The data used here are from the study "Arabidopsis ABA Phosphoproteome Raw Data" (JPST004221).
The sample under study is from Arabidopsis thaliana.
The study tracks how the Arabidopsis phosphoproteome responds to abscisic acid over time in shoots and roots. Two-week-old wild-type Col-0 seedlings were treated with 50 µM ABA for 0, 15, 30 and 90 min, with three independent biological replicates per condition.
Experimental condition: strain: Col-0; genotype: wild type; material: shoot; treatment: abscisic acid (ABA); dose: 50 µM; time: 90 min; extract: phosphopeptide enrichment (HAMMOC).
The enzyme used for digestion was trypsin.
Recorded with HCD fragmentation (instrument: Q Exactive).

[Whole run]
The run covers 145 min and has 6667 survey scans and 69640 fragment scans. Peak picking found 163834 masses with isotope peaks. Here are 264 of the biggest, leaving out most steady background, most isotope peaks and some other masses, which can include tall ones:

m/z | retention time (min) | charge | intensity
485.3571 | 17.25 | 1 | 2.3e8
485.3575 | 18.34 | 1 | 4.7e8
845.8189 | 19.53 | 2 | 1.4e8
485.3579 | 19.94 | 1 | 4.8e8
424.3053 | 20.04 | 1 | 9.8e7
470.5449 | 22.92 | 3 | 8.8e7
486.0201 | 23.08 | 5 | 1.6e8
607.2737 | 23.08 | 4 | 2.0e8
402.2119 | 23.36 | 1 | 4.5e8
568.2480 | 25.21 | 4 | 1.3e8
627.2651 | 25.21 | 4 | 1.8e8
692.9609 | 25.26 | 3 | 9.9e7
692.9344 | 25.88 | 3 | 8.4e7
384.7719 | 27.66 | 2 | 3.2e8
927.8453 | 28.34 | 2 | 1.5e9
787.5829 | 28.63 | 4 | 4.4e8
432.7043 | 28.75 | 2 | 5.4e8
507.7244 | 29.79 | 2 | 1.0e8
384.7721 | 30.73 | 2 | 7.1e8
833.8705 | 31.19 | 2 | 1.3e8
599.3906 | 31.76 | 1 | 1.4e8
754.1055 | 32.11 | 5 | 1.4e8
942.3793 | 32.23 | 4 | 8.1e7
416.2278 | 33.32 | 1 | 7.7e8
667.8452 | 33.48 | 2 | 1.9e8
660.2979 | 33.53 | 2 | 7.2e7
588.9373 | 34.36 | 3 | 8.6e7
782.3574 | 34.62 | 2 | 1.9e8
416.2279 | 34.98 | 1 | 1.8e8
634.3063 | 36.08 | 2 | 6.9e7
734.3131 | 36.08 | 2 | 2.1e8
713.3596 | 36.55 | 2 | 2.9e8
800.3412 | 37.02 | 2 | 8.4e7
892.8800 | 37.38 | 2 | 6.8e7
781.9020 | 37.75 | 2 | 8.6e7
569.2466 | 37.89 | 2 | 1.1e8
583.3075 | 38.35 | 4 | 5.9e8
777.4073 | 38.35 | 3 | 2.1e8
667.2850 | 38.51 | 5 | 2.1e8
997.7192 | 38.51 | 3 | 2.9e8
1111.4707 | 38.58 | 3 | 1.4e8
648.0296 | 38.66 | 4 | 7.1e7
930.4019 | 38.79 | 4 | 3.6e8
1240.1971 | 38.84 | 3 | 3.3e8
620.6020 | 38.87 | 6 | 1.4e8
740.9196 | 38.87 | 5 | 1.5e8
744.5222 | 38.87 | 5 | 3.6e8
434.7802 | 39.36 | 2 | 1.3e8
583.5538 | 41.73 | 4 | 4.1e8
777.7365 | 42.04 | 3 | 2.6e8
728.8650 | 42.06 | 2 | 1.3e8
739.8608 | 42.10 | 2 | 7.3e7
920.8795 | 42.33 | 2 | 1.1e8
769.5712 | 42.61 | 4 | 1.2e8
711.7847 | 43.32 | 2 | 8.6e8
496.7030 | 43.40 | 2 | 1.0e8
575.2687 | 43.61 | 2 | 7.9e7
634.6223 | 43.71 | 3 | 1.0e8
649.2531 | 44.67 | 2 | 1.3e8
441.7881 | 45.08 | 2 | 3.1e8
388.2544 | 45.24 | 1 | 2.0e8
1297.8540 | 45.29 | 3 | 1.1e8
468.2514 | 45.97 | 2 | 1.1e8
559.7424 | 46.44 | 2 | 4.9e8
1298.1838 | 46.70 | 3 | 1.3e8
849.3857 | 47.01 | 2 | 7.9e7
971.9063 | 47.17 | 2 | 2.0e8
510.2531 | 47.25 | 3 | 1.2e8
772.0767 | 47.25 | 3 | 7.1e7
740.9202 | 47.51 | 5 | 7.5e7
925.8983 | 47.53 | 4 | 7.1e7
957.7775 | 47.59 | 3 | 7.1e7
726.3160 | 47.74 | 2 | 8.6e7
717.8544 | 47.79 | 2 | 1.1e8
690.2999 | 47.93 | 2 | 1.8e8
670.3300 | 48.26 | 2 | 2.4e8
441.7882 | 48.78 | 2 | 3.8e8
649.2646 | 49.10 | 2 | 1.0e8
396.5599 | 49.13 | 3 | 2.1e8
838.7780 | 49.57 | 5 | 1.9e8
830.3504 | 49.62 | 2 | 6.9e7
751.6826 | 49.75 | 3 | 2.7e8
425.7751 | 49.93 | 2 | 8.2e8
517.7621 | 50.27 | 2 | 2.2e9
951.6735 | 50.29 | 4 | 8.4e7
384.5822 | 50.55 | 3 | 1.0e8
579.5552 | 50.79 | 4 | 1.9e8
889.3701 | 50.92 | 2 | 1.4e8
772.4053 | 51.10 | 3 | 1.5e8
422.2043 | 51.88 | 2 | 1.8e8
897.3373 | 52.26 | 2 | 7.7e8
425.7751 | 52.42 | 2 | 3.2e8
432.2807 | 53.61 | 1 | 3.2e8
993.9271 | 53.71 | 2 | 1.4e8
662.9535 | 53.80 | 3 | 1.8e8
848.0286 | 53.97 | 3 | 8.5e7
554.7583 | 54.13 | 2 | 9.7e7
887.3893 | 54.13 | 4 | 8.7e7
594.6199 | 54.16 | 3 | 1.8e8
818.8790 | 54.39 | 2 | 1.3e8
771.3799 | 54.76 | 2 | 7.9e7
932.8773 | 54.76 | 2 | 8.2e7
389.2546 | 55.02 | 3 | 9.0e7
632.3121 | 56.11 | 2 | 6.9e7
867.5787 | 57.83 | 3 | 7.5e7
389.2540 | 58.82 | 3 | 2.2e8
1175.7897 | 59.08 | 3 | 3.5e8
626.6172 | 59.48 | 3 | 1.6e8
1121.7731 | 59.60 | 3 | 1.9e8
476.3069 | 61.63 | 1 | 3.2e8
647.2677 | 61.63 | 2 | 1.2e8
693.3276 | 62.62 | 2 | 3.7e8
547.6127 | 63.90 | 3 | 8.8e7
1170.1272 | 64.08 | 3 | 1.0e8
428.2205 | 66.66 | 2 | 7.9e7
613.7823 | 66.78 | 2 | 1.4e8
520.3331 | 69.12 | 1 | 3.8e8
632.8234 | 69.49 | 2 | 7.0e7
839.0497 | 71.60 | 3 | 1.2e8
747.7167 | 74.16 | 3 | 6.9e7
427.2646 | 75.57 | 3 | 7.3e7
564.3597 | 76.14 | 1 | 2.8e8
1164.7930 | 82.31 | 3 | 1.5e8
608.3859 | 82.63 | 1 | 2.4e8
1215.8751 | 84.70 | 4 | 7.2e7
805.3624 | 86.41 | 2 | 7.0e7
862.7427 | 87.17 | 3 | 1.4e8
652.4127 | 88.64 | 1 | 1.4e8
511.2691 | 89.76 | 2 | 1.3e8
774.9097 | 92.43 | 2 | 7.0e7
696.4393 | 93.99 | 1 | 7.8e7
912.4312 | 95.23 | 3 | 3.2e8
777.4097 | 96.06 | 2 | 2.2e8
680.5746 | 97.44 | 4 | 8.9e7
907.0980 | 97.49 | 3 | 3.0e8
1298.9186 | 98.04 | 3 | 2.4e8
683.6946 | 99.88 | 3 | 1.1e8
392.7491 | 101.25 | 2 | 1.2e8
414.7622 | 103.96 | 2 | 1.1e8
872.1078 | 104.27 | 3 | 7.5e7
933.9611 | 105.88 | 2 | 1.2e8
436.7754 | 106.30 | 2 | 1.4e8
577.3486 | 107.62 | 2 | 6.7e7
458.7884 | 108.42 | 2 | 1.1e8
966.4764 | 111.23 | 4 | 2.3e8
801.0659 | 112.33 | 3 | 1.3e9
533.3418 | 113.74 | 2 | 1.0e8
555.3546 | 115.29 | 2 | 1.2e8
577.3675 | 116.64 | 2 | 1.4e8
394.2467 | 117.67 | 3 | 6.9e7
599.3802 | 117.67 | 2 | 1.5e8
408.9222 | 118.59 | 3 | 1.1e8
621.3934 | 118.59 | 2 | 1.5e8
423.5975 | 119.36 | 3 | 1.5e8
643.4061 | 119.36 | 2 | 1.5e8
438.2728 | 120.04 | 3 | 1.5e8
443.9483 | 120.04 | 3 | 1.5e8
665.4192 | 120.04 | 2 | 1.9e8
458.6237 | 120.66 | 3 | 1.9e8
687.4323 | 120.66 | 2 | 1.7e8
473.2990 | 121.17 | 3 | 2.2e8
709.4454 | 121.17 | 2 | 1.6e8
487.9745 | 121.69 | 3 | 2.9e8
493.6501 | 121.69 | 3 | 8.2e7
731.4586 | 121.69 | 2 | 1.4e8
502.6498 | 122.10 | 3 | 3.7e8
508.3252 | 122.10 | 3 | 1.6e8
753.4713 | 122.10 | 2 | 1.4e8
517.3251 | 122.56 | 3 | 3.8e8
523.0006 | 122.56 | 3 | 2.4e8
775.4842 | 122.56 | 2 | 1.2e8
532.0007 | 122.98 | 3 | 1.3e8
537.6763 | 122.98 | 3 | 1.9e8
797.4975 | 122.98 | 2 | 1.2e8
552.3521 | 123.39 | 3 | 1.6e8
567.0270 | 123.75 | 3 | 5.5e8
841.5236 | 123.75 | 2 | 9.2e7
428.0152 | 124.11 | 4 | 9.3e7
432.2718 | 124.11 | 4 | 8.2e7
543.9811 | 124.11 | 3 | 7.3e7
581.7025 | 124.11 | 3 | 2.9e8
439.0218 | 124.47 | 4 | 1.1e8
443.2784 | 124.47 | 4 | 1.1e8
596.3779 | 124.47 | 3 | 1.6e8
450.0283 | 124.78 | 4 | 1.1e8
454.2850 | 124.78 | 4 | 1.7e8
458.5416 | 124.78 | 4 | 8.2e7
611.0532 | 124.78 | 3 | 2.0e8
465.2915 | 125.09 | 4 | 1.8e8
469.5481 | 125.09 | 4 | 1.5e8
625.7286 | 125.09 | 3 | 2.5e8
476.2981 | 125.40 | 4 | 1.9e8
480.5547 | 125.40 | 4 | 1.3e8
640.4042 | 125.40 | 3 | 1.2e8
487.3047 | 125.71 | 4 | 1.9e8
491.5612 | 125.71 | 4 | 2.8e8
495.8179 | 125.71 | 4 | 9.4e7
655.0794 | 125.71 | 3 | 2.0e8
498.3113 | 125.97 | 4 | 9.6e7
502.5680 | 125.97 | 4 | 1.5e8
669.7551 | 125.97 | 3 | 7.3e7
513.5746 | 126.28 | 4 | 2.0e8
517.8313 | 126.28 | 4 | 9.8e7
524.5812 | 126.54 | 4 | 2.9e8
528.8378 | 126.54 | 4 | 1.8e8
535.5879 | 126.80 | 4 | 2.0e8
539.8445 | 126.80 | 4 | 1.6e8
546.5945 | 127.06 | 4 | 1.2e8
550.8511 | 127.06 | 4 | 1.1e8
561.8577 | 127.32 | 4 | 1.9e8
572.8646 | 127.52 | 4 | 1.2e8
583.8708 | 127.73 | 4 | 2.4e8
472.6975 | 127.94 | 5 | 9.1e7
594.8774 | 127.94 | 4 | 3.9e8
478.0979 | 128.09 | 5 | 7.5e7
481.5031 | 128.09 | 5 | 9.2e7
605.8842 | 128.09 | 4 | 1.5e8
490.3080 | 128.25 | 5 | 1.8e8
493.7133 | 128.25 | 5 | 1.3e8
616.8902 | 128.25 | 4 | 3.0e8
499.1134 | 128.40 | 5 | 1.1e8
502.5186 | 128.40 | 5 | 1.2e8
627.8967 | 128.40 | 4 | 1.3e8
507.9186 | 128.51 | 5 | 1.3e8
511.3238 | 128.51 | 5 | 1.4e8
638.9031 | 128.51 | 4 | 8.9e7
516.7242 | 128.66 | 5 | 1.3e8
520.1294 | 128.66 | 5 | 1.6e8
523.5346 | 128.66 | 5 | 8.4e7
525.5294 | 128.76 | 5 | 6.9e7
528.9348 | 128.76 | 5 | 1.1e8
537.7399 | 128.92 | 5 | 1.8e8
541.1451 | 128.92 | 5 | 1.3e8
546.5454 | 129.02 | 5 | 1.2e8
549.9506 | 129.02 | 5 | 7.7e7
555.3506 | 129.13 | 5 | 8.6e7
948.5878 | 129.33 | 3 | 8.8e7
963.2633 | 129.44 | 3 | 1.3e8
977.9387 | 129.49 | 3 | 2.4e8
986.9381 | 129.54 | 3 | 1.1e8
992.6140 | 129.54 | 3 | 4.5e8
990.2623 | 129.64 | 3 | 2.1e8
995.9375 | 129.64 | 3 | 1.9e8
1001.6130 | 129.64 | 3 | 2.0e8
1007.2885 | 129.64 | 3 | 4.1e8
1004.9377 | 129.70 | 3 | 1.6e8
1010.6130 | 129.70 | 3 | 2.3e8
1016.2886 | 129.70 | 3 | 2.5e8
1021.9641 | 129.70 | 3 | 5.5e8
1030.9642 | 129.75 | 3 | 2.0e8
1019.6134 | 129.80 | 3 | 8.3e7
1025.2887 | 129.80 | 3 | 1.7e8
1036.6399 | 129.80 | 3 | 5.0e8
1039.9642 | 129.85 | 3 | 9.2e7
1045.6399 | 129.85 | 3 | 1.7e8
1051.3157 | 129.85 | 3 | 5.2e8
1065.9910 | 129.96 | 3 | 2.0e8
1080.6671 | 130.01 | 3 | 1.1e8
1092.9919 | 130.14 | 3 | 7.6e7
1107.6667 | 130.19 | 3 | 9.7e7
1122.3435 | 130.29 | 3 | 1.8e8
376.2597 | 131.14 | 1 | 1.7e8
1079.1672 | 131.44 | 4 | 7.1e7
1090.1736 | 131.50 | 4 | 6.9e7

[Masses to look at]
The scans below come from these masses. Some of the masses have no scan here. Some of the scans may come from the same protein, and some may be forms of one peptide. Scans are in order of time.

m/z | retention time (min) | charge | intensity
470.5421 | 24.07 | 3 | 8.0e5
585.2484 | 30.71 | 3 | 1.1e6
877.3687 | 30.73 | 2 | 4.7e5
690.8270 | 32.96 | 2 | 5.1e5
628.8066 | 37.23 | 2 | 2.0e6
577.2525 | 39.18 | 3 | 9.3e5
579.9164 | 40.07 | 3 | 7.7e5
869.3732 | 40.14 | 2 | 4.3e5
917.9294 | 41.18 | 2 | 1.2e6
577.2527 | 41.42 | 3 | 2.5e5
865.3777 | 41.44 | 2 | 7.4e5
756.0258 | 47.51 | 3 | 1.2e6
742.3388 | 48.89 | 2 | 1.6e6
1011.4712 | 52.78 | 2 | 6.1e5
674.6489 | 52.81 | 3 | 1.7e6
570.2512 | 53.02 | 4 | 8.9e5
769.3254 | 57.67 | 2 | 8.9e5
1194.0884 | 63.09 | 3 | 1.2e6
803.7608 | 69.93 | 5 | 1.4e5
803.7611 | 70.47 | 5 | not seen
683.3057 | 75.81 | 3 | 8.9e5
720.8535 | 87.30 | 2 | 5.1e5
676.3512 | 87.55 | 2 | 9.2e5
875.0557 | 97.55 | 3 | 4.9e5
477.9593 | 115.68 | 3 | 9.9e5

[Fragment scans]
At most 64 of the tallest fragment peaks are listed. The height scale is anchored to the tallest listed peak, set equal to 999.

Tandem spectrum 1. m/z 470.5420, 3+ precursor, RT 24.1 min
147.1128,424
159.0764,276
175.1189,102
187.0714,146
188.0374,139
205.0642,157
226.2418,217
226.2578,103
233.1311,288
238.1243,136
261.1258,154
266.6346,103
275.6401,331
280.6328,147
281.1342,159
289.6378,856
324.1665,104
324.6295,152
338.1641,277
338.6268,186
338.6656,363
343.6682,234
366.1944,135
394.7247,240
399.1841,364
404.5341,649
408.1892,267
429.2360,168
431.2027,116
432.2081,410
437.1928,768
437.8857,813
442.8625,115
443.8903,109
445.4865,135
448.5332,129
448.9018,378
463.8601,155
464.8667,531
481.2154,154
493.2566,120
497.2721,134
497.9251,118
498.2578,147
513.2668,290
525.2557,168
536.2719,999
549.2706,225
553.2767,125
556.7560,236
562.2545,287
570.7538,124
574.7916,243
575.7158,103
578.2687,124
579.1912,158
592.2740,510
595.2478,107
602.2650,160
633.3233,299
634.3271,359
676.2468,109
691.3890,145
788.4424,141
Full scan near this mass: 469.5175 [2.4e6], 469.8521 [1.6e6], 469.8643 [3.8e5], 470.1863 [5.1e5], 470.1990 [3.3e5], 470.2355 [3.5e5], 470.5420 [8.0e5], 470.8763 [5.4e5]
First choice: KAS[+79.9663]IDEHEC[+57.0215]LK
Estimated probability: 0.99
Next best: none found
Explained peaks:
147.1128  y1+
343.6682  y5++
399.1841  y6-H2O++
408.1892  y6++
437.8857  p-H3PO4+++
464.8667  p-NH3+++
497.2721  b5-H3PO4+
549.2706  y4+
556.7560  y9-H3PO4++
575.7158  b9++
592.2740  y10-H3PO4++
595.2478  b5+

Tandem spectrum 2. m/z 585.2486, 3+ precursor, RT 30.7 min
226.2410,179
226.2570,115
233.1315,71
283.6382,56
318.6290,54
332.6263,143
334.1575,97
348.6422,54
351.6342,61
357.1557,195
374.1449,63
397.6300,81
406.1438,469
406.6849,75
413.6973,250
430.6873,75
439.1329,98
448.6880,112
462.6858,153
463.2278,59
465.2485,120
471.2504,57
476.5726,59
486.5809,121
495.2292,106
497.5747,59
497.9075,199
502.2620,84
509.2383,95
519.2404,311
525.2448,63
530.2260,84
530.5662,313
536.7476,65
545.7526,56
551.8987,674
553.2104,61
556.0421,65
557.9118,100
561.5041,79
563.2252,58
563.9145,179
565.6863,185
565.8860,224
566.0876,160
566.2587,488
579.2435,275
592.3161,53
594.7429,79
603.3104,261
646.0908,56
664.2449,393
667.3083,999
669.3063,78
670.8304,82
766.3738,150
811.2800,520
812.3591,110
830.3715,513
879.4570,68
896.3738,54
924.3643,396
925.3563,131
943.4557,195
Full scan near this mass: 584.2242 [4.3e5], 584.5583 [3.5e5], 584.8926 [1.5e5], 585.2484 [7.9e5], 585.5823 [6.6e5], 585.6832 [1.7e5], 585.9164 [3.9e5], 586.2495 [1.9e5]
First choice: DRS[+79.9663]PQM[+15.9949]LYTGSM[+15.9949]QK
Estimated probability: 0.99
Next best: none found
Explained peaks:
332.6263  b5++
334.1575  y6++
357.1557  b6-H3PO4++
397.6300  b6-NH3++
406.1438  b6++
406.6849  y7-H2O++
413.6973  b7-H3PO4++
439.1329  b3+
462.6858  b7++
463.2278  y8-H2O++
495.2292  b8-H3PO4++
502.2620  y5-CH4SO+
509.2383  y4+
536.7476  y9-H2O++
545.7526  y9++
563.9145  p-CH4SO+++
566.2587  y5+
579.2435  p-H2O+++
594.7429  b9++
603.3104  y6-CH4SO+
664.2449  b5+
667.3083  y6+
766.3738  y7-CH4SO+
811.2800  b6+
812.3591  y7-H2O+
830.3715  y7+
879.4570  y8-CH4SO+
896.3738  a7+
924.3643  b7+
943.4557  y8+

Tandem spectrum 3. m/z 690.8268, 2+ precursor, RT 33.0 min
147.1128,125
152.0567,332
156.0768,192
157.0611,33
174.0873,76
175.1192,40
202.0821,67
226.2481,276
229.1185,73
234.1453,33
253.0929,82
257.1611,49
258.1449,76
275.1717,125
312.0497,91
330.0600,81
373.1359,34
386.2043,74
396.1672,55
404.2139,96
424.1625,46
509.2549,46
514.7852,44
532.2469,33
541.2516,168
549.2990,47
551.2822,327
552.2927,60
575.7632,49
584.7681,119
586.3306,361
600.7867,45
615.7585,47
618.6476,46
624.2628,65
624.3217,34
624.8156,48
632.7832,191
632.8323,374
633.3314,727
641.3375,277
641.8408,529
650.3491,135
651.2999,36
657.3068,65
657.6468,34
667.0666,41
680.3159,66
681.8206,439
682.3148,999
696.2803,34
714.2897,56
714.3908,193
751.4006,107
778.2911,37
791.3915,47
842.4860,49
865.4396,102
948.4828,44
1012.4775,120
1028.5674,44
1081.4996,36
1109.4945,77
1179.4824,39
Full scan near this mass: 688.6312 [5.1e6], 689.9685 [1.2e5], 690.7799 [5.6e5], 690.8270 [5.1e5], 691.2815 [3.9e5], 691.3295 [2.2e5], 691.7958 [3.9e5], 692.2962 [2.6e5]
First choice: QGS[+79.9663]WKQPINSR
Estimated probability: 0.75
Next best: none found
Explained peaks:
175.1192  y1+
514.7852  y8++
549.2990  y9-H3PO4++
586.3306  y5+
641.8408  p-H3PO4++
681.8206  p-H2O++
682.3148  p-NH3++
714.3908  y6+
778.2911  b6-NH3+
842.4860  y7+
1028.5674  y8+

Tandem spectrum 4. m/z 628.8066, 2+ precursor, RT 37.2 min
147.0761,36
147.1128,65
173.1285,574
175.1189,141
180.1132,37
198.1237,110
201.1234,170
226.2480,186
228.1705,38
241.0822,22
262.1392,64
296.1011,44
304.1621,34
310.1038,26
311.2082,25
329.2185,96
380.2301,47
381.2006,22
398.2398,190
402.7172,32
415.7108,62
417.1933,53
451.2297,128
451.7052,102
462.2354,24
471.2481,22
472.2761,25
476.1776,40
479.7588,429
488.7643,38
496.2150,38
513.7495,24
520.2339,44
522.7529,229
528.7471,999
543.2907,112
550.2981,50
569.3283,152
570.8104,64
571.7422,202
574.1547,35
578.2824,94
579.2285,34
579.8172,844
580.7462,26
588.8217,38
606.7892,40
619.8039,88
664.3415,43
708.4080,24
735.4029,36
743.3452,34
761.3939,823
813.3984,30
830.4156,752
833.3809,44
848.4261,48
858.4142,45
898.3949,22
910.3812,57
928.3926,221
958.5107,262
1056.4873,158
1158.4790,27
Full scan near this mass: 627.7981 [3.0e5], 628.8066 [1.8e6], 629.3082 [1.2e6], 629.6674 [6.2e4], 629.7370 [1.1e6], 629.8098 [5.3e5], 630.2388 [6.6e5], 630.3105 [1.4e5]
First choice: TVKS[+79.9663]PNVFER
Estimated probability: 0.99
Next best: none found
Explained peaks:
173.1285  a2+
175.1189  y1+
201.1234  b2+
228.1705  VK internal
296.1011  KS[+79.9663] internal
304.1621  y2+
311.2082  b3-H2O+
329.2185  b3+
381.2006  y6++
398.2398  b4-H3PO4+
415.7108  y7-H3PO4++
451.2297  y3+
479.7588  y8-H3PO4++
496.2150  b4+
520.2339  y8-NH3++
528.7471  y8++
550.2981  y4+
578.2824  y9++
579.8172  p-H3PO4++
619.8039  p-H2O++
664.3415  y5+
708.4080  b7-H3PO4+
761.3939  y6+
830.4156  y7-H3PO4+
910.3812  y7-H2O+
928.3926  y7+
958.5107  y8-H3PO4+
1056.4873  y8+

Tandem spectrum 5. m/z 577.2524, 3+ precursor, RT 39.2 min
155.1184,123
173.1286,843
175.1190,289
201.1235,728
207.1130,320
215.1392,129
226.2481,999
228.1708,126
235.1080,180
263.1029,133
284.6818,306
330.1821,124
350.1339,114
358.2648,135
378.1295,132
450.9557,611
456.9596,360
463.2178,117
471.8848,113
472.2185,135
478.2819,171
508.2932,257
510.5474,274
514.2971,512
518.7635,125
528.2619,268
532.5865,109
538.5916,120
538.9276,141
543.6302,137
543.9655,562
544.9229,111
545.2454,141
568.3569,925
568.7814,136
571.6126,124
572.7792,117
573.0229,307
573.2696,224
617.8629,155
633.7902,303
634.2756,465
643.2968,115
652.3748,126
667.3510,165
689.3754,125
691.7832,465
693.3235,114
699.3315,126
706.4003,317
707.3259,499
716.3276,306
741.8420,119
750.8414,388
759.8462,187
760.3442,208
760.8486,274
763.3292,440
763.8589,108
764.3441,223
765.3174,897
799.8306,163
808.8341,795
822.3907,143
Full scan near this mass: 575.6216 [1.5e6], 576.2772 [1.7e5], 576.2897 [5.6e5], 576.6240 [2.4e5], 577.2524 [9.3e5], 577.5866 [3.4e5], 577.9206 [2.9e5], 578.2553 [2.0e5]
First choice: LSFDDSDQSS[+79.9663]PPAKR
Estimated probability: 0.75
Next best: LSFDDSDQS[+79.9663]SPPAKR [0.25]
Explained peaks for the first candidate:
173.1286  a2+
175.1190  y1+
201.1235  b2+
284.6818  y5++
330.1821  b3-H2O+
350.1339  SFD internal
378.1295  FDD internal
463.2178  b4+
510.5474  y13+++
568.3569  y5+
634.2756  y11++
691.7832  y12++
716.3276  y13-H3PO4++
759.8462  y14-H3PO4++
760.3442  y14-H3PO4++ iso1
760.8486  y14-H3PO4++ iso2
765.3174  y13++
799.8306  y14-H2O++
808.8341  y14++
822.3907  y7+

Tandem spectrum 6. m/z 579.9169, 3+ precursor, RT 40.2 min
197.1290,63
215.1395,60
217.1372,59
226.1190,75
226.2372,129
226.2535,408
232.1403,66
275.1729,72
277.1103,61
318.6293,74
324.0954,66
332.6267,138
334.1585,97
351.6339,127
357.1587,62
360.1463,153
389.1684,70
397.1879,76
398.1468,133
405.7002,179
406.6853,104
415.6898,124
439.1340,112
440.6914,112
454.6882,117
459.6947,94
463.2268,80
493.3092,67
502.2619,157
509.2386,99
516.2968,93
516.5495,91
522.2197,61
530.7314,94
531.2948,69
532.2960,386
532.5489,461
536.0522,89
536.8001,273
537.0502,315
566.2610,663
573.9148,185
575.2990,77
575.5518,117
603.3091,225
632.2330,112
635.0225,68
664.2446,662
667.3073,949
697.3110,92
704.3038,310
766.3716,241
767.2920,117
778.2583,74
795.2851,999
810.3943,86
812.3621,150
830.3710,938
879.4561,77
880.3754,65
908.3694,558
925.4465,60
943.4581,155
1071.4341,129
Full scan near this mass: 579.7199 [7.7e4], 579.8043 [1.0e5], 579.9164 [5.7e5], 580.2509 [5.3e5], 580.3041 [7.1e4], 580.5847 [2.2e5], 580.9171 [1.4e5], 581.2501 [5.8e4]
Compared with scan 2, the neutral mass is about 16.00 Da lighter. Recurring here: scan 2's b5+, b5++, y4+, y5+, y6+, y6++, y7+ and y8+. Moved by the same mass, divided by the ion's charge: that scan's b6+ to 795.2851, b6++ to 398.1468, b7+ to 908.3694, b7++ to 454.6882.
First choice: DRS[+79.9663]PQMLYTGSM[+15.9949]QK
Estimated probability: 0.99
Next best: none found
Explained peaks:
226.1190  PQ internal
275.1729  y2+
332.6267  b5++
334.1585  y6++
357.1587  PQM internal
398.1468  b6++
405.7002  b7-H3PO4++
406.6853  y7-H2O++
415.6898  y7++
439.1340  b3+
454.6882  b7++
463.2268  y8-H2O++
502.2619  y5-CH4SO+
509.2386  y4+
566.2610  y5+
573.9148  p-H2O+++
603.3091  y6-CH4SO+
664.2446  b5+
667.3073  y6+
697.3110  b6-H3PO4+
766.3716  y7-CH4SO+
767.2920  a6+
778.2583  b6-NH3+
795.2851  b6+
810.3943  b7-H3PO4+
812.3621  y7-H2O+
830.3710  y7+
879.4561  y8-CH4SO+
880.3754  a7+
908.3694  b7+
925.4465  y8-H2O+
943.4581  y8+
1071.4341  b8+

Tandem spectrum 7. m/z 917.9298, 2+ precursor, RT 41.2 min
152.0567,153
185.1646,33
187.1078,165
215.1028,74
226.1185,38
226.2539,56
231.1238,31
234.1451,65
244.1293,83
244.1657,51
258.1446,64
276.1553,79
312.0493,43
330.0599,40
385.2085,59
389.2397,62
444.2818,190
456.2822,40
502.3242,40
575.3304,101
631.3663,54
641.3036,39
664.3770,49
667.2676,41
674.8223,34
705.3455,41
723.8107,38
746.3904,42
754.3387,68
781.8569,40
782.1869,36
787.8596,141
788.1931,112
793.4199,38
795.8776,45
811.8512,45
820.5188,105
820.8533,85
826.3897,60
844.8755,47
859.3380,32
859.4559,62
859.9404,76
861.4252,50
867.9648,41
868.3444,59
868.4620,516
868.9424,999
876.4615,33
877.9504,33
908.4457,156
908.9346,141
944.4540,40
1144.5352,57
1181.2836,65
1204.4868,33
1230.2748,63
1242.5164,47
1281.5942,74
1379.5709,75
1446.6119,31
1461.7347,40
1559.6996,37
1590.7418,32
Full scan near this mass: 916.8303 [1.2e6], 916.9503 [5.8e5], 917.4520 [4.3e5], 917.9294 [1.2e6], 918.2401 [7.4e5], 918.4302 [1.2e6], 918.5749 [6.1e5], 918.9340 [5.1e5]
First choice: LVDKHAET[+79.9663]DDELLEK
Estimated probability: 0.99
Next best: none found
Explained peaks:
185.1646  a2+
187.1078  VD-CO internal
215.1028  VD internal
244.1293  DK internal
258.1446  y2-H2O+
276.1553  y2+
389.2397  y3+
456.2822  b4+
502.3242  y4+
575.3304  b5-H2O+
631.3663  y5+
641.3036  y11-H3PO4++
664.3770  b6+
667.2676  b11++
674.8223  b12-H3PO4++
705.3455  y12-H3PO4++
723.8107  b12++
746.3904  y6+
754.3387  y12++
793.4199  b7+
811.8512  y13++
844.8755  b14++
861.4252  y7+
868.9424  p-H3PO4++
876.4615  b8-H3PO4+
944.4540  y8-H3PO4+
1144.5352  y10-H3PO4+
1204.4868  b10+
1242.5164  y10+
1281.5942  y11-H3PO4+
1379.5709  y11+
1446.6119  b12+
1461.7347  b13-H3PO4+
1559.6996  b13+

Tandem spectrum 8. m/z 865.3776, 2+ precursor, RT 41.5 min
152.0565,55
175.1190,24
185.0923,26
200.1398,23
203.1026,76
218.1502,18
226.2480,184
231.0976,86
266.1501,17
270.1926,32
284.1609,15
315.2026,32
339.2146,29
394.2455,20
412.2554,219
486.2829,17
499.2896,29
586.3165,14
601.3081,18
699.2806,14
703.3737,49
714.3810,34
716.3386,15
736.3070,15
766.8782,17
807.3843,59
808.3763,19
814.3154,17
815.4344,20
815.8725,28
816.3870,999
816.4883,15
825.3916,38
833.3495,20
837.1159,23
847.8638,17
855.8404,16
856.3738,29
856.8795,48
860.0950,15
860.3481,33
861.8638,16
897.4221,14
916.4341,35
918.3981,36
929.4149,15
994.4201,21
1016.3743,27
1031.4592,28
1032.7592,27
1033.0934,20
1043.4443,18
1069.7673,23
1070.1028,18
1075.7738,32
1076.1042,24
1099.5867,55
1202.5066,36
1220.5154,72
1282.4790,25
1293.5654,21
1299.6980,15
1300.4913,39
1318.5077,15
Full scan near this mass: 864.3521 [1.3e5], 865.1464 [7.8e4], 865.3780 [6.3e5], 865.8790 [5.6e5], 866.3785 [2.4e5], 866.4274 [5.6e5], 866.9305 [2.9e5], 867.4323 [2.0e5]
First choice: RLS[+79.9663]FDDSDQSSPPAK
Estimated probability: 0.99
Next best: none found
Explained peaks:
185.0923  SP internal
200.1398  y2-H2O+
218.1502  y2+
266.1501  PPA internal
270.1926  b2+
315.2026  y3+
339.2146  b3-H3PO4+
394.2455  y4-H2O+
412.2554  y4+
486.2829  b4-H3PO4+
499.2896  y5+
586.3165  y6+
601.3081  b5-H3PO4+
699.2806  b5+
714.3810  y7+
716.3386  b6-H3PO4+
814.3154  b6+
816.3870  p-H3PO4++
856.3738  p-H2O++
856.8795  p-H2O++ iso1
916.4341  y9+
918.3981  b8-H3PO4+
1016.3743  b8+
1031.4592  y10+
1220.5154  b11-H3PO4+
1293.5654  y12+
1300.4913  b11-H2O+
1318.5077  b11+

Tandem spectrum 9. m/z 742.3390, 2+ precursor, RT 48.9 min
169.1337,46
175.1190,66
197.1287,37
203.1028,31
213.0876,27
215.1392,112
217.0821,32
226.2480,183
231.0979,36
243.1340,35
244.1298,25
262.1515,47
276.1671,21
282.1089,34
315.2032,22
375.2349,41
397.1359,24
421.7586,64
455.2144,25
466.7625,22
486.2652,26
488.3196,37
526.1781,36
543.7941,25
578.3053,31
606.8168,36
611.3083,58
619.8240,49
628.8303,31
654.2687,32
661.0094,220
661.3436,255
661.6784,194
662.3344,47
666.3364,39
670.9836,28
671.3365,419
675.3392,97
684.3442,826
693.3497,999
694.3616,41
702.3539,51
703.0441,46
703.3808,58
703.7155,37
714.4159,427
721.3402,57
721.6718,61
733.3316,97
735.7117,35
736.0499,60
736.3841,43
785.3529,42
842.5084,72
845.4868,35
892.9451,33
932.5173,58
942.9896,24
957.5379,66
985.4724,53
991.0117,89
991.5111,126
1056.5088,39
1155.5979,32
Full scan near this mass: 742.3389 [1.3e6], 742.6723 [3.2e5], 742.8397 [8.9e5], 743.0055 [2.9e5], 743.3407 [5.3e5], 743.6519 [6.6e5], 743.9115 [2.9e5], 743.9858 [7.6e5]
First choice: [+42.0106]-STS[+79.9663]EDKPEIISR
Estimated probability: 0.98
Next best: none found
Explained peaks:
175.1190  y1+
203.1028  a2+
213.0876  b2-H2O+
231.0979  b2+
262.1515  y2+
375.2349  y3+
421.7586  y7++
488.3196  y4+
543.7941  y9++
578.3053  y10-H3PO4++
628.8303  y11-H3PO4++
693.3497  p-H3PO4++
714.4159  y6+
733.3316  p-H2O++
842.5084  y7+
957.5379  y8+
1155.5979  y10-H3PO4+

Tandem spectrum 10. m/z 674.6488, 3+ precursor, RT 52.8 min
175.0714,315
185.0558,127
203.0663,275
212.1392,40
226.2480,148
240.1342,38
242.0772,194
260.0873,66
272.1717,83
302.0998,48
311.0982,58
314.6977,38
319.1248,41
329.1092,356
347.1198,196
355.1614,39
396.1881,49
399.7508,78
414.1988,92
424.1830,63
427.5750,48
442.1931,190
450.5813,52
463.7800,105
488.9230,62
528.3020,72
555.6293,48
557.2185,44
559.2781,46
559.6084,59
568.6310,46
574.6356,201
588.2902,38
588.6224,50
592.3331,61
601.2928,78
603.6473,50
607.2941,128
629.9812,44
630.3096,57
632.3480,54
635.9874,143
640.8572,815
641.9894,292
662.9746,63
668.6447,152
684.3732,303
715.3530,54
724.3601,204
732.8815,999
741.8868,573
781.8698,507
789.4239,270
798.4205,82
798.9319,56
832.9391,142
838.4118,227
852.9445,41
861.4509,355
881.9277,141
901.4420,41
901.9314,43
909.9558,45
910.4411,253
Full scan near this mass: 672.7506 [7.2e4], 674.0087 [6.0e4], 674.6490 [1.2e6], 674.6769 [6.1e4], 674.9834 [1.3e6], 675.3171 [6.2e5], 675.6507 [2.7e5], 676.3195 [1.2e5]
First choice: DSGSIDS[+79.9663]PQEQGLTVRPR
Estimated probability: 0.99
Next best: none found
Explained peaks:
175.0714  a2+
185.0558  b2-H2O+
203.0663  b2+
242.0772  b3-H2O+
260.0873  b3+
272.1717  y2+
314.6977  y5++
319.1248  a4+
329.1092  b4-H2O+
347.1198  b4+
355.1614  PQE internal
399.7508  y7++
442.1931  b5-H2O+
463.7800  y8++
528.3020  y9++
557.2185  b6-H2O+
588.2902  y15+++
588.6224  y15+++ iso1
592.3331  y10++
607.2941  y16+++
632.3480  y11-NH3++
640.8572  y11++
641.9894  p-H3PO4+++
668.6447  p-H2O+++
715.3530  y12-H2O++
724.3601  y12++
732.8815  y13-H3PO4++
781.8698  y13++
789.4239  y14-H3PO4++
832.9391  y15-H3PO4++
838.4118  y14++
861.4509  y16-H3PO4++
881.9277  y15++
901.4420  y16-H2O++
901.9314  y16-NH3++
910.4411  y16++

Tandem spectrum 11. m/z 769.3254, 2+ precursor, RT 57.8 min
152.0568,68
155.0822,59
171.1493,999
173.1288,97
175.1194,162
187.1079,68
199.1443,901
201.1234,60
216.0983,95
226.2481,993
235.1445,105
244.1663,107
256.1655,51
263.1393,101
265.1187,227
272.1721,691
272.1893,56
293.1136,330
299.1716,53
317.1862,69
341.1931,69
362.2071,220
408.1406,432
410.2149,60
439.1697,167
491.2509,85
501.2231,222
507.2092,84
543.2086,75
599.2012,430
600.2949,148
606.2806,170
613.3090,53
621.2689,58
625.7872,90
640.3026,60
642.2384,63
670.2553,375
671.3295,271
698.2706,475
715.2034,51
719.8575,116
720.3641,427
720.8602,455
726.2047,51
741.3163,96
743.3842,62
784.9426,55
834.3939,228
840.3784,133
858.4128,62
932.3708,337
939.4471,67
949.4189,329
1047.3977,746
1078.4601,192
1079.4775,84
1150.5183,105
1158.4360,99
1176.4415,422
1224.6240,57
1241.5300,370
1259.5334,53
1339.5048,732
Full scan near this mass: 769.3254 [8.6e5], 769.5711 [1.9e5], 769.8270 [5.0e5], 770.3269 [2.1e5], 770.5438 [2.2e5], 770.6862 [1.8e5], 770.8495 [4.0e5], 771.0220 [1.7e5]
First choice: VVYEDYAVC[+57.0215]S[+79.9663]PR
Estimated probability: 0.99
Next best: none found
Explained peaks:
171.1493  a2+
175.1194  y1+
199.1443  b2+
235.1445  VY-CO internal
263.1393  VY internal
265.1187  YE-CO internal
272.1721  y2+
293.1136  YE internal
341.1931  y3-H3PO4+
362.2071  b3+
408.1406  YED internal
439.1697  y3+
491.2509  b4+
501.2231  y4-H3PO4+
507.2092  VYED internal
599.2012  y4+
600.2949  y5-H3PO4+
606.2806  b5+
621.2689  y10-H3PO4++
670.2553  y10++
671.3295  y6-H3PO4+
698.2706  y5+
834.3939  y7-H3PO4+
840.3784  b7+
932.3708  y7+
939.4471  b8+
949.4189  y8-H3PO4+
1047.3977  y8+
1078.4601  y9-H3PO4+
1158.4360  y9-H2O+
1176.4415  y9+
1241.5300  y10-H3PO4+
1339.5048  y10+

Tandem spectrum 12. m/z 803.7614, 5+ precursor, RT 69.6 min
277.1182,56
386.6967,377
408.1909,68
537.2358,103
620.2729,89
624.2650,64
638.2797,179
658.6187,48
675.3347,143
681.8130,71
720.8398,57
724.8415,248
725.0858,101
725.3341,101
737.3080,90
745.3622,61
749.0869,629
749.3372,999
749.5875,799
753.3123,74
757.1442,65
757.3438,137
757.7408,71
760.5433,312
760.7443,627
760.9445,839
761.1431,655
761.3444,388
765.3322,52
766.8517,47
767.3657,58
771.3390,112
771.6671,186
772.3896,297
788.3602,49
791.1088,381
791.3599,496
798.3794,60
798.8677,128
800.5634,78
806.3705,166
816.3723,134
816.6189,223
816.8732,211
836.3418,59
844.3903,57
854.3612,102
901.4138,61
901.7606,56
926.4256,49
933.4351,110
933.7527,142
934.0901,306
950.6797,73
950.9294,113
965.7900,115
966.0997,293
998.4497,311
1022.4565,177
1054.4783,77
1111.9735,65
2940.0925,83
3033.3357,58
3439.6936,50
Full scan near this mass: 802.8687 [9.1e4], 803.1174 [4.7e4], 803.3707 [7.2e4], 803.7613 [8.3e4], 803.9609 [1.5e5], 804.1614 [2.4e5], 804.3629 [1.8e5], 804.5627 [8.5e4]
First choice: SEPYFETPAPPPSFGHVS[+79.9663]HVGHQSPNESYPPEHHR
Estimated probability: 0.40
Next best: SEPYFETPAPPPS[+79.9663]FGHVSHVGHQSPNESYPPEHHR [0.40]; SEPYFETPAPPPSFGHVSHVGHQS[+79.9663]PNESYPPEHHR [0.10]
Explained peaks for the first candidate:
386.6967  y6++
624.2650  b5+
675.3347  y5+
681.8130  y11++
725.3341  y12++
753.3123  b6+
760.5433  y33^5
760.7443  y33^5 iso1
760.9445  y33^5 iso2
761.1431  y33^5 iso3
772.3896  y6+
836.3418  b7-H2O+
854.3612  b7+
933.7527  y24+++
934.0901  y24+++ iso1
966.0997  y25+++
998.4497  b27+++
1022.4565  b9+
1054.4783  y28+++

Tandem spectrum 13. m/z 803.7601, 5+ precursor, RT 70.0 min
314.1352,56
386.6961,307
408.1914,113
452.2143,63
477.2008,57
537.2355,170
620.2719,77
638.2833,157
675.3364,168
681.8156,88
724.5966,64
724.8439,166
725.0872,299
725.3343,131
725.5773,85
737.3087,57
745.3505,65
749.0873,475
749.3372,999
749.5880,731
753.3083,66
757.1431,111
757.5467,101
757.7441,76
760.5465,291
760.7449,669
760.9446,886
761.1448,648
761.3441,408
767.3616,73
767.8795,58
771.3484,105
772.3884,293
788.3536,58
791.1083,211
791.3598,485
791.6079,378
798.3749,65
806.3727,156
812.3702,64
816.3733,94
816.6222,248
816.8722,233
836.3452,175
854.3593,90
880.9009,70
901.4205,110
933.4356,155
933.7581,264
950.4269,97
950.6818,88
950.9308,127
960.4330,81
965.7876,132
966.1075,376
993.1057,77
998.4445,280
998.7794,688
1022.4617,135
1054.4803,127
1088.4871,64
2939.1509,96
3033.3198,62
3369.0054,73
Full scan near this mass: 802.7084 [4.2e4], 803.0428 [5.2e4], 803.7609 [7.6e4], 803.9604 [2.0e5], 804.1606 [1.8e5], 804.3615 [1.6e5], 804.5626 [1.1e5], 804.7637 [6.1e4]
First choice: SEPYFETPAPPPS[+79.9663]FGHVSHVGHQSPNESYPPEHHR
Estimated probability: 0.40
Next best: SEPYFETPAPPPSFGHVS[+79.9663]HVGHQSPNESYPPEHHR [0.40]
Explained peaks for the first candidate:
314.1352  b3+
386.6961  y6++
477.2008  b4+
675.3364  y5+
681.8156  y11++
725.3343  y12++
753.3083  b6+
760.5465  y33^5
760.7449  y33^5 iso1
760.9446  y33^5 iso2
761.1448  y33^5 iso3
772.3884  y6+
836.3452  b7-H2O+
854.3593  b7+
933.7581  y24+++
966.1075  y25+++
998.4445  b27+++
998.7794  b27+++ iso1
1022.4617  b9+
1054.4803  y28+++

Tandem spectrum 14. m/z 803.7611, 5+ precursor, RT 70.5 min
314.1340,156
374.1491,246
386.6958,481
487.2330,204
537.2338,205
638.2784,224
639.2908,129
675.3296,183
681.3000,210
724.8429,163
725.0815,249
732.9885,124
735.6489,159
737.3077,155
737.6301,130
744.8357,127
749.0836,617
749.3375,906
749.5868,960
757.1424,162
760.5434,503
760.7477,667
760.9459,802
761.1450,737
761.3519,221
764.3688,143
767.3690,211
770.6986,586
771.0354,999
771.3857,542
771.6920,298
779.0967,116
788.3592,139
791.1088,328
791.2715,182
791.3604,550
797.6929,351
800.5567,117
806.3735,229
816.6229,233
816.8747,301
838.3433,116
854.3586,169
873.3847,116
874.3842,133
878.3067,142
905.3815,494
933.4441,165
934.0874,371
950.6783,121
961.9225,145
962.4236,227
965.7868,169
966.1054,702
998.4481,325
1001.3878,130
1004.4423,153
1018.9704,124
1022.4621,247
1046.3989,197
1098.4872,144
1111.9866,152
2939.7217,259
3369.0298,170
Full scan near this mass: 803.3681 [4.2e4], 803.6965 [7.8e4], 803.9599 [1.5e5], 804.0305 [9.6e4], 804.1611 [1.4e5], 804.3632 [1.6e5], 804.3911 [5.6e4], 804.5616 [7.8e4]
First choice: SEPYFETPAPPPSFGHVSHVGHQS[+79.9663]PNESYPPEHHR
Estimated probability: 0.30
Next best: SEPYFETPAPPPSFGHVSHVGHQSPNES[+79.9663]YPPEHHR [0.15]; SEPYFETPAPPPSFGHVSHVGHQSPNESY[+79.9663]PPEHHR [0.10]
Explained peaks for the first candidate:
314.1340  b3+
386.6958  y6++
675.3296  y5+
760.5434  y33^5
760.7477  y33^5 iso1
760.9459  y33^5 iso2
761.1450  y33^5 iso3
854.3586  b7+
966.1054  y25+++
998.4481  b27+++
1004.4423  b9-H2O+
1022.4621  b9+

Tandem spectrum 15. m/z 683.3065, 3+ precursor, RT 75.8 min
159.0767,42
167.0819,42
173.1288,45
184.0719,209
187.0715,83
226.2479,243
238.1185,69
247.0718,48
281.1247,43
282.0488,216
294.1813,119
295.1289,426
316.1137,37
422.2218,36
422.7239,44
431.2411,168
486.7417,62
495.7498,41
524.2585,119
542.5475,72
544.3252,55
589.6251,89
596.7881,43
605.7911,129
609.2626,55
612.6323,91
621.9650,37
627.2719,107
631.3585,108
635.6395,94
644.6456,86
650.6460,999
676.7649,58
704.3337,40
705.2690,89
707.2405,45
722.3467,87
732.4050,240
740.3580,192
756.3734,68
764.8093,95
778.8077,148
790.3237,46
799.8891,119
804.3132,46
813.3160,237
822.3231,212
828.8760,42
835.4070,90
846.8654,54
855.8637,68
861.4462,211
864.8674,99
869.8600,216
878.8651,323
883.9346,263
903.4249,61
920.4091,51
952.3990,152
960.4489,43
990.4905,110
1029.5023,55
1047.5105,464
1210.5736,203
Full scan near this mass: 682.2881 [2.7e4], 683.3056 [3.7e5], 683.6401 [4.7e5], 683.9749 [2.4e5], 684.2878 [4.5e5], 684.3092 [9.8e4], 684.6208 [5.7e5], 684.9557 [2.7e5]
First choice: NS[+79.9663]PASTSLYGEETSLHFK
Estimated probability: 0.99
Next best: none found
Explained peaks:
159.0767  AS internal
184.0719  b2-H3PO4+
187.0715  GE internal
281.1247  b3-H3PO4+
282.0488  b2+
294.1813  y2+
316.1137  GEE internal
422.2218  y7-H2O++
431.2411  y3+
486.7417  y8-H2O++
495.7498  y8++
524.2585  y9++
544.3252  y4+
589.6251  y16+++
596.7881  y10-H2O++
605.7911  y10++
627.2719  b7-H3PO4+
631.3585  y5+
650.6460  p-H3PO4+++
707.2405  b7-H2O+
732.4050  y6+
740.3580  b8-H3PO4+
756.3734  y13++
799.8891  y14++
828.8760  b16-H3PO4++
835.4070  y15++
861.4462  y7+
883.9346  y16++
903.4249  b9-H3PO4+
960.4489  b10-H3PO4+
990.4905  y8+
1029.5023  y9-H2O+
1047.5105  y9+
1210.5736  y10+

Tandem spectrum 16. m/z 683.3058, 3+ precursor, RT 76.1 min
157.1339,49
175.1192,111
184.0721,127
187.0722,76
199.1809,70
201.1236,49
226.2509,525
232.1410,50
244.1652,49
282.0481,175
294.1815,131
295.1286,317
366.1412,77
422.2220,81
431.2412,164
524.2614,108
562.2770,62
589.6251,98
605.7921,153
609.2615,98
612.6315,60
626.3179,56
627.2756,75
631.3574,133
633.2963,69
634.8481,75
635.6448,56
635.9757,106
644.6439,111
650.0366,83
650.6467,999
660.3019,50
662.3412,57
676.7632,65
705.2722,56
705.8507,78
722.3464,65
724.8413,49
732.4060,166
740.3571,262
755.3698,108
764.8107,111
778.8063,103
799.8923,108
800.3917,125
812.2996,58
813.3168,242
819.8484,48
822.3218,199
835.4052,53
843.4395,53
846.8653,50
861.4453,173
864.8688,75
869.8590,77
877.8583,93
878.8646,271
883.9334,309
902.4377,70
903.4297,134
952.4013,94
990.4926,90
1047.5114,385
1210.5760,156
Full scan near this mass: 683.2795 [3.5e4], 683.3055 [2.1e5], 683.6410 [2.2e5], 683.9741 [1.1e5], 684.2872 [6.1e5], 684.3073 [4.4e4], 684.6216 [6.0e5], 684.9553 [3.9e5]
The same precursor as scan 15 and at about the same time. Recurring here: that scan's y9+, y9++, y10+, y10++, y14++, y15++, y16++ and y16+++.
First choice: NS[+79.9663]PASTSLYGEETSLHFK
Estimated probability: 0.99
Next best: none found
Explained peaks:
184.0721  b2-H3PO4+
187.0722  GE internal
201.1236  SL internal
282.0481  b2+
294.1815  y2+
422.2220  y7-H2O++
431.2412  y3+
524.2614  y9++
589.6251  y16+++
605.7921  y10++
627.2756  b7-H3PO4+
631.3574  y5+
650.6467  p-H3PO4+++
662.3412  y11++
705.8507  y12++
732.4060  y6+
740.3571  b8-H3PO4+
799.8923  y14++
800.3917  y14++ iso1
835.4052  y15++
843.4395  y7-H2O+
861.4453  y7+
883.9334  y16++
903.4297  b9-H3PO4+
990.4926  y8+
1047.5114  y9+
1210.5760  y10+

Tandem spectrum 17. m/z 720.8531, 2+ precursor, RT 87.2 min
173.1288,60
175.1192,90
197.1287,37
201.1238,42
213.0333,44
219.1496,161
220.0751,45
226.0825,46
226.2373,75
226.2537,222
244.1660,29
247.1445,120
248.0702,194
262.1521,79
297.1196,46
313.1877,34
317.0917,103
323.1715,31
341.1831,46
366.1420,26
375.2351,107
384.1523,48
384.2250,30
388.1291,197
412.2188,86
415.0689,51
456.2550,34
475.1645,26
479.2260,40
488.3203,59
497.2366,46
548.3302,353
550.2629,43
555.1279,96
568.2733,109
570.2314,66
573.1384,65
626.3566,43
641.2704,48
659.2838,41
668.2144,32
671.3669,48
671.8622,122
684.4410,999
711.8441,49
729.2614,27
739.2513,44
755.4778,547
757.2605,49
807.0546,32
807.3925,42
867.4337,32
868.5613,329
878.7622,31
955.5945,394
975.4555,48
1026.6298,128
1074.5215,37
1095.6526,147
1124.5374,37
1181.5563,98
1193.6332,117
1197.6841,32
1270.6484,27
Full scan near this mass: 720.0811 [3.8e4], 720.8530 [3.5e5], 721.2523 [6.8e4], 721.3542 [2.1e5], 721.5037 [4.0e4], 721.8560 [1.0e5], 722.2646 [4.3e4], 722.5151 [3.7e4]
First choice: SC[+57.0215]S[+79.9663]ASLAPVILSR
Estimated probability: 0.99
Next best: none found
Explained peaks:
173.1288  SL-CO internal
175.1192  y1+
197.1287  PV internal
201.1238  SL internal
220.0751  a2+
248.0702  b2+
262.1521  y2+
317.0917  b3-H3PO4+
375.2351  y3+
388.1291  b4-H3PO4+
415.0689  b3+
475.1645  b5-H3PO4+
488.3203  y4+
548.3302  y11-H3PO4++
555.1279  b5-H2O+
573.1384  b5+
659.2838  b7-H3PO4+
668.2144  b6-H2O+
671.8622  p-H3PO4++
684.4410  y6+
711.8441  p-H2O++
729.2614  a7+
739.2513  b7-H2O+
755.4778  y7+
757.2605  b7+
868.5613  y8+
955.5945  y9+
1026.6298  y10+
1095.6526  y11-H3PO4+
1193.6332  y11+

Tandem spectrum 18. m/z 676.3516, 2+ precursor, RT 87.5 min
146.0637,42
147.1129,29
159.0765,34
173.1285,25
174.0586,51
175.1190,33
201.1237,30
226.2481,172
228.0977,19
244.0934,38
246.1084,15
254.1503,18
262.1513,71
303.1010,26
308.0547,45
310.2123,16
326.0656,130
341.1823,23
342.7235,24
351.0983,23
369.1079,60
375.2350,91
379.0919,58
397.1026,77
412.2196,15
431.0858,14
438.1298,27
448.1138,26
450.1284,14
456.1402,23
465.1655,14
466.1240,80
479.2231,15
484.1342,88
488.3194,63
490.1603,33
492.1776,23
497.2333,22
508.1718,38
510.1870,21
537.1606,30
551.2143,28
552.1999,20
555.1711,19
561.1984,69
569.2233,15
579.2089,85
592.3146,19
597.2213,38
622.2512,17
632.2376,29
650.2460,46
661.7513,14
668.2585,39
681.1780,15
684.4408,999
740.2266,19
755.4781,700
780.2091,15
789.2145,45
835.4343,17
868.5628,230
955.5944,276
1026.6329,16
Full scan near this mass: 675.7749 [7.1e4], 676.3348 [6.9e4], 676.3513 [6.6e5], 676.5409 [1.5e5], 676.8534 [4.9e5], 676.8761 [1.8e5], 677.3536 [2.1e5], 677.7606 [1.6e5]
Compared with scan 17, this peptide measures about 89.00 Da lighter. Shared peaks include scan 17's y2+, y3+, y4+, y6+, y7+, y8+, y9+ and y10+. Shifted by that mass: that scan's b3+ to 326.0656, b5+ to 484.1342, b7+ to 668.2585.
First choice: SC[+47.9847]SASLAPVILSR
Estimated probability: 0.85
Next best: none found
Explained peaks:
159.0765  SA internal
173.1285  SL-CO internal
175.1190  y1+
201.1237  SL internal
228.0977  SAS-H2O internal
246.1084  SAS internal
262.1513  y2+
308.0547  b3-H2O+
310.2123  PVI internal
326.0656  b3+
342.7235  y6++
369.1079  a4+
375.2350  y3+
379.0919  b4-H2O+
397.1026  b4+
456.1402  a5+
466.1240  b5-H2O+
484.1342  b5+
488.3194  y4+
569.2233  a6+
579.2089  b6-H2O+
597.2213  b6+
650.2460  b7-H2O+
668.2585  b7+
684.4408  y6+
755.4781  y7+
868.5628  y8+
955.5944  y9+
1026.6329  y10+

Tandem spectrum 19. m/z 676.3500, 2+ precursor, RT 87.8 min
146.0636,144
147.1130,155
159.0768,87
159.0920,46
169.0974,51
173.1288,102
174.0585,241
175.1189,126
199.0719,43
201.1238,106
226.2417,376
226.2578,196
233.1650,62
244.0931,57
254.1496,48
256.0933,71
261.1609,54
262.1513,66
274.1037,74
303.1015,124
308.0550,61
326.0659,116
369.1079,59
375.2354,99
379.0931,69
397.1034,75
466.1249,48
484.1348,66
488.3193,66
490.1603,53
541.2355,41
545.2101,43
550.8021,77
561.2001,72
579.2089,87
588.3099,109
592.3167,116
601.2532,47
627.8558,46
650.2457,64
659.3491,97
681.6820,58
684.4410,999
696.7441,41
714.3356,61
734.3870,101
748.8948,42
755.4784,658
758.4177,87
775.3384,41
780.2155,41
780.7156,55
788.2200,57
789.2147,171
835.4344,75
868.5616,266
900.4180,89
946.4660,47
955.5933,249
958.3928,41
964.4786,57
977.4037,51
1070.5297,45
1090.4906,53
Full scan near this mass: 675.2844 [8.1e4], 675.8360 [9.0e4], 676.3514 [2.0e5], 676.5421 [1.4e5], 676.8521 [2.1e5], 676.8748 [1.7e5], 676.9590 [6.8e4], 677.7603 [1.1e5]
The same precursor as scan 18 and at about the same time. Recurring here: that scan's y1+, y2+, y3+, y4+, y6+, y7+, y8+ and y9+.
First choice: SC[+47.9847]SASLAPVILSR
Estimated probability: 0.85
Next best: none found
Explained peaks:
159.0768  SA internal
169.0974  AP internal
173.1288  SL-CO internal
175.1189  y1+
201.1238  SL internal
262.1513  y2+
308.0550  b3-H2O+
326.0659  b3+
369.1079  a4+
375.2354  y3+
379.0931  b4-H2O+
397.1034  b4+
466.1249  b5-H2O+
484.1348  b5+
488.3193  y4+
579.2089  b6-H2O+
650.2457  b7-H2O+
684.4410  y6+
755.4784  y7+
868.5616  y8+
955.5933  y9+

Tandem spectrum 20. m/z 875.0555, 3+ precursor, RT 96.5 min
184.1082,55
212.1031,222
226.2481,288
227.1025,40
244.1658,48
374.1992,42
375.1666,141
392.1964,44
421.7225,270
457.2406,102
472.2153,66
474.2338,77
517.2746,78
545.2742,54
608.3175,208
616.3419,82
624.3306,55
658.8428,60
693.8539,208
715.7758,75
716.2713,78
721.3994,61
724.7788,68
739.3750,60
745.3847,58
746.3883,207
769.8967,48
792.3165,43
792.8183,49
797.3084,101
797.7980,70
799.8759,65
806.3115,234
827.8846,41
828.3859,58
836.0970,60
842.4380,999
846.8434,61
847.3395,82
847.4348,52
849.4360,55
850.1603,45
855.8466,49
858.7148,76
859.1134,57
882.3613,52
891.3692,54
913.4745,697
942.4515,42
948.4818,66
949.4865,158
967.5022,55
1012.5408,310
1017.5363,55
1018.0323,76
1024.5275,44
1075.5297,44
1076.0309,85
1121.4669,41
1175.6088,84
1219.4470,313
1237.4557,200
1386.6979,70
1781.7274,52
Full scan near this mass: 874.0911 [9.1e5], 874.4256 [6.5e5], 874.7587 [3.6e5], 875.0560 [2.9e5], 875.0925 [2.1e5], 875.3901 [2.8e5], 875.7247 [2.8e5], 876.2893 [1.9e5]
First choice: DDGLLHTS[+79.9663]C[+57.0215]GTPNYVAPEVLNDR
Estimated probability: 0.55
Next best: DDGLLHT[+79.9663]SC[+57.0215]GTPNYVAPEVLNDR [0.30]
Explained peaks for the first candidate:
184.1082  PN-CO internal
212.1031  PN internal
227.1025  PE internal
375.1666  PNY internal
421.7225  y7++
457.2406  y8++
474.2338  PNYV internal
517.2746  y4+
545.2742  PNYVA internal
616.3419  y5+
693.8539  y12++
715.7758  b13-H2O++
716.2713  b13-NH3++
724.7788  b13++
745.3847  y6+
797.3084  b14-H2O++
797.7980  b14-NH3++
806.3115  b14++
842.4380  y7+
846.8434  b15-H2O++
847.3395  b15-NH3++
855.8466  b15++
882.3613  b16-H2O++
891.3692  b16++
913.4745  y8+
1012.5408  y9+
1175.6088  y10+
1219.4470  b11-H2O+
1237.4557  b11+
1386.6979  y12+
1781.7274  b16+

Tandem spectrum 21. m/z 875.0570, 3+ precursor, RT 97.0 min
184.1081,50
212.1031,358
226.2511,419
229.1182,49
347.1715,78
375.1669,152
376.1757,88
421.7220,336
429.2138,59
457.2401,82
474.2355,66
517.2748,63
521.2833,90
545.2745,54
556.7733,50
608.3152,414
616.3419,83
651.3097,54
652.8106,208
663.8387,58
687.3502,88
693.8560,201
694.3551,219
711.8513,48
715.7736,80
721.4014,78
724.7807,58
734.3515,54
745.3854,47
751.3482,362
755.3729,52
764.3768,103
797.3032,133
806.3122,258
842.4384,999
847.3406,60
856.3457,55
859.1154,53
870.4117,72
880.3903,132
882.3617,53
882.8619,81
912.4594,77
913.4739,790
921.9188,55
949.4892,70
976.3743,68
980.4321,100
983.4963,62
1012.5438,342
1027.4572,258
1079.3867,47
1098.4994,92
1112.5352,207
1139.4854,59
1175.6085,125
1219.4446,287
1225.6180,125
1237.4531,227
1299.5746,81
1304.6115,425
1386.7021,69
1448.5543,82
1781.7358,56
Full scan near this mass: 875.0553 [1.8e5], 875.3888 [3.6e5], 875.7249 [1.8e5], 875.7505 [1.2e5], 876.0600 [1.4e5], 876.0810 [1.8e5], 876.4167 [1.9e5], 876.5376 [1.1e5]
First choice: DDGLLHT[+79.9663]SC[+57.0215]GTPNYVAPEVLNDR
Estimated probability: 0.55
Next best: DDGLLHTS[+79.9663]C[+57.0215]GTPNYVAPEVLNDR [0.45]
Explained peaks for the first candidate:
184.1081  PN-CO internal
212.1031  PN internal
229.1182  EV internal
375.1669  PNY internal
421.7220  y7++
457.2401  y8++
474.2355  PNYV internal
517.2748  y4+
545.2745  PNYVA internal
616.3419  y5+
651.3097  b6+
693.8560  y12++
694.3551  y12++ iso1
715.7736  b13-H2O++
724.7807  b13++
734.3515  b7-H3PO4+
745.3854  y6+
764.3768  y14-NH3++
797.3032  b14-H2O++
806.3122  b14++
842.4384  y7+
847.3406  b15-NH3++
882.3617  b16-H2O++
882.8619  b16-H2O++ iso1
913.4739  y8+
1012.5438  y9+
1079.3867  b9+
1139.4854  b11-H3PO4+
1175.6085  y10+
1219.4446  b11-H2O+
1237.4531  b11+
1386.7021  y12+
1448.5543  b13+
1781.7358  b16+
Likely also present: AFHEQLSVAEITNSAFEPASMM[+15.9949]AK/3 at m/z 875.75, with y7+ 751.3482, y8+ 880.3903, b8+ 912.4594, b9+ 983.4963, y9+ 1027.4572, y10+ 1098.4994, b10+ 1112.5352, b11+ 1225.6180, y12+ 1299.5746

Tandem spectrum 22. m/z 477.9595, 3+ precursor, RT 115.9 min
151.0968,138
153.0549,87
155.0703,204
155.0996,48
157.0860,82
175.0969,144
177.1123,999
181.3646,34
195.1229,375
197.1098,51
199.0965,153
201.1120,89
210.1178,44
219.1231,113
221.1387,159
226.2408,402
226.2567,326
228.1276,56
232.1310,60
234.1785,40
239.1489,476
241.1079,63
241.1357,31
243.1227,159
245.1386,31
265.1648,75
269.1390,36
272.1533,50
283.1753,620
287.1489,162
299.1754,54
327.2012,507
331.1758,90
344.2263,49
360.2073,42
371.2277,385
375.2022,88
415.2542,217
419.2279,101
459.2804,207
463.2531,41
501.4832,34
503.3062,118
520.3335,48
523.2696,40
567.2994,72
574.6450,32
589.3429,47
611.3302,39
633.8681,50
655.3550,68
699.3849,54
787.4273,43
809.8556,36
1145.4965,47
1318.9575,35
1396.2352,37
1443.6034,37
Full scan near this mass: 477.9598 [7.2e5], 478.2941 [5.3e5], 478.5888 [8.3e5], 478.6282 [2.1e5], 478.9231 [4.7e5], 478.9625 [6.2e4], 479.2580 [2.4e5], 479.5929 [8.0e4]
First choice: unassigned

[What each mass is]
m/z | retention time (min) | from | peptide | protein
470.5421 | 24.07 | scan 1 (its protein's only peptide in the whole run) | KAS[+79.9663]IDEHEC[+57.0215]LK | UGT73B1 (rests on one peptide)
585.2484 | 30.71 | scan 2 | DRS[+79.9663]PQM[+15.9949]LYTGSM[+15.9949]QK | MED12
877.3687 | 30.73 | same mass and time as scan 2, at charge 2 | DRS[+79.9663]PQM[+15.9949]LYTGSM[+15.9949]QK | MED12
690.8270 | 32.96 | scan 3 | QGS[+79.9663]WKQPINSR (uncertain) | hypothetical protein (A0A7G2F231), if the peptide is right
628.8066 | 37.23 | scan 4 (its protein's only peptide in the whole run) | TVKS[+79.9663]PNVFER | hypothetical protein (A0A178W3A7) (rests on one peptide)
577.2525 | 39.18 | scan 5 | LSFDDSDQSS[+79.9663]PPAKR (site uncertain) | CYCD5-1
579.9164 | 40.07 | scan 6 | DRS[+79.9663]PQMLYTGSM[+15.9949]QK | MED12
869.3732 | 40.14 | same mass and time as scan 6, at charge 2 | DRS[+79.9663]PQMLYTGSM[+15.9949]QK | MED12
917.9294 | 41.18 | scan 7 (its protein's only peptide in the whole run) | LVDKHAET[+79.9663]DDELLEK | hypothetical protein (A0A7G2ER55) (rests on one peptide)
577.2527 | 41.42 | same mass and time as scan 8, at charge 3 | RLS[+79.9663]FDDSDQSSPPAK | CYCD5-1
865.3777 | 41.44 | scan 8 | RLS[+79.9663]FDDSDQSSPPAK | CYCD5-1
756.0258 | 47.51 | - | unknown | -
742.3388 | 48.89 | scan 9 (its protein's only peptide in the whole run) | [+42.0106]-STS[+79.9663]EDKPEIISR | hypothetical protein (A0A7G2EKA0) (rests on one peptide)
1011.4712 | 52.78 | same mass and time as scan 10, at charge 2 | DSGSIDS[+79.9663]PQEQGLTVRPR | hypothetical protein (A0A7G2F231)
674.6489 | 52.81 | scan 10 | DSGSIDS[+79.9663]PQEQGLTVRPR | hypothetical protein (A0A7G2F231)
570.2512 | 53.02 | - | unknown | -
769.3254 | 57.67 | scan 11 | VVYEDYAVC[+57.0215]S[+79.9663]PR | MED12
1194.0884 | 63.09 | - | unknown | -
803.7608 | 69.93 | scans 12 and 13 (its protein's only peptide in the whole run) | SEPYFETPAPPPS[+79.9663]FGHVSHVGHQSPNESYPPEHHR (site uncertain) | EULS3 (rests on one peptide)
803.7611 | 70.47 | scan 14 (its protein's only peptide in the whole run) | SEPYFETPAPPPSFGHVSHVGHQS[+79.9663]PNESYPPEHHR (only a guess) | EULS3, if the peptide is right (rests on one peptide)
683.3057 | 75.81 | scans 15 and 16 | NS[+79.9663]PASTSLYGEETSLHFK | MED12
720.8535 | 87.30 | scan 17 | SC[+57.0215]S[+79.9663]ASLAPVILSR | AAE3
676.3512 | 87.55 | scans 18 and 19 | SC[+47.9847]SASLAPVILSR | AAE3
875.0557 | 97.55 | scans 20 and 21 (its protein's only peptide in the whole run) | DDGLLHTS[+79.9663]C[+57.0215]GTPNYVAPEVLNDR (site uncertain) | CIPK3 (rests on one peptide)
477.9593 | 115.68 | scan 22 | unknown | -

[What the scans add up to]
- Scans 2, 6, 11, 15 and 16: 3 peptides of Mediator of RNA polymerase II transcription subunit 12 (MED12, H3K2Y6). These scans cover residues 275-306 and 2003-2014 of its 2235 residues.
- Scans 5 and 8: 2 peptides of Cyclin-D5-1 (CYCD5-1, Q2V3B2). These scans cover residues 304-319 of its 323 residues.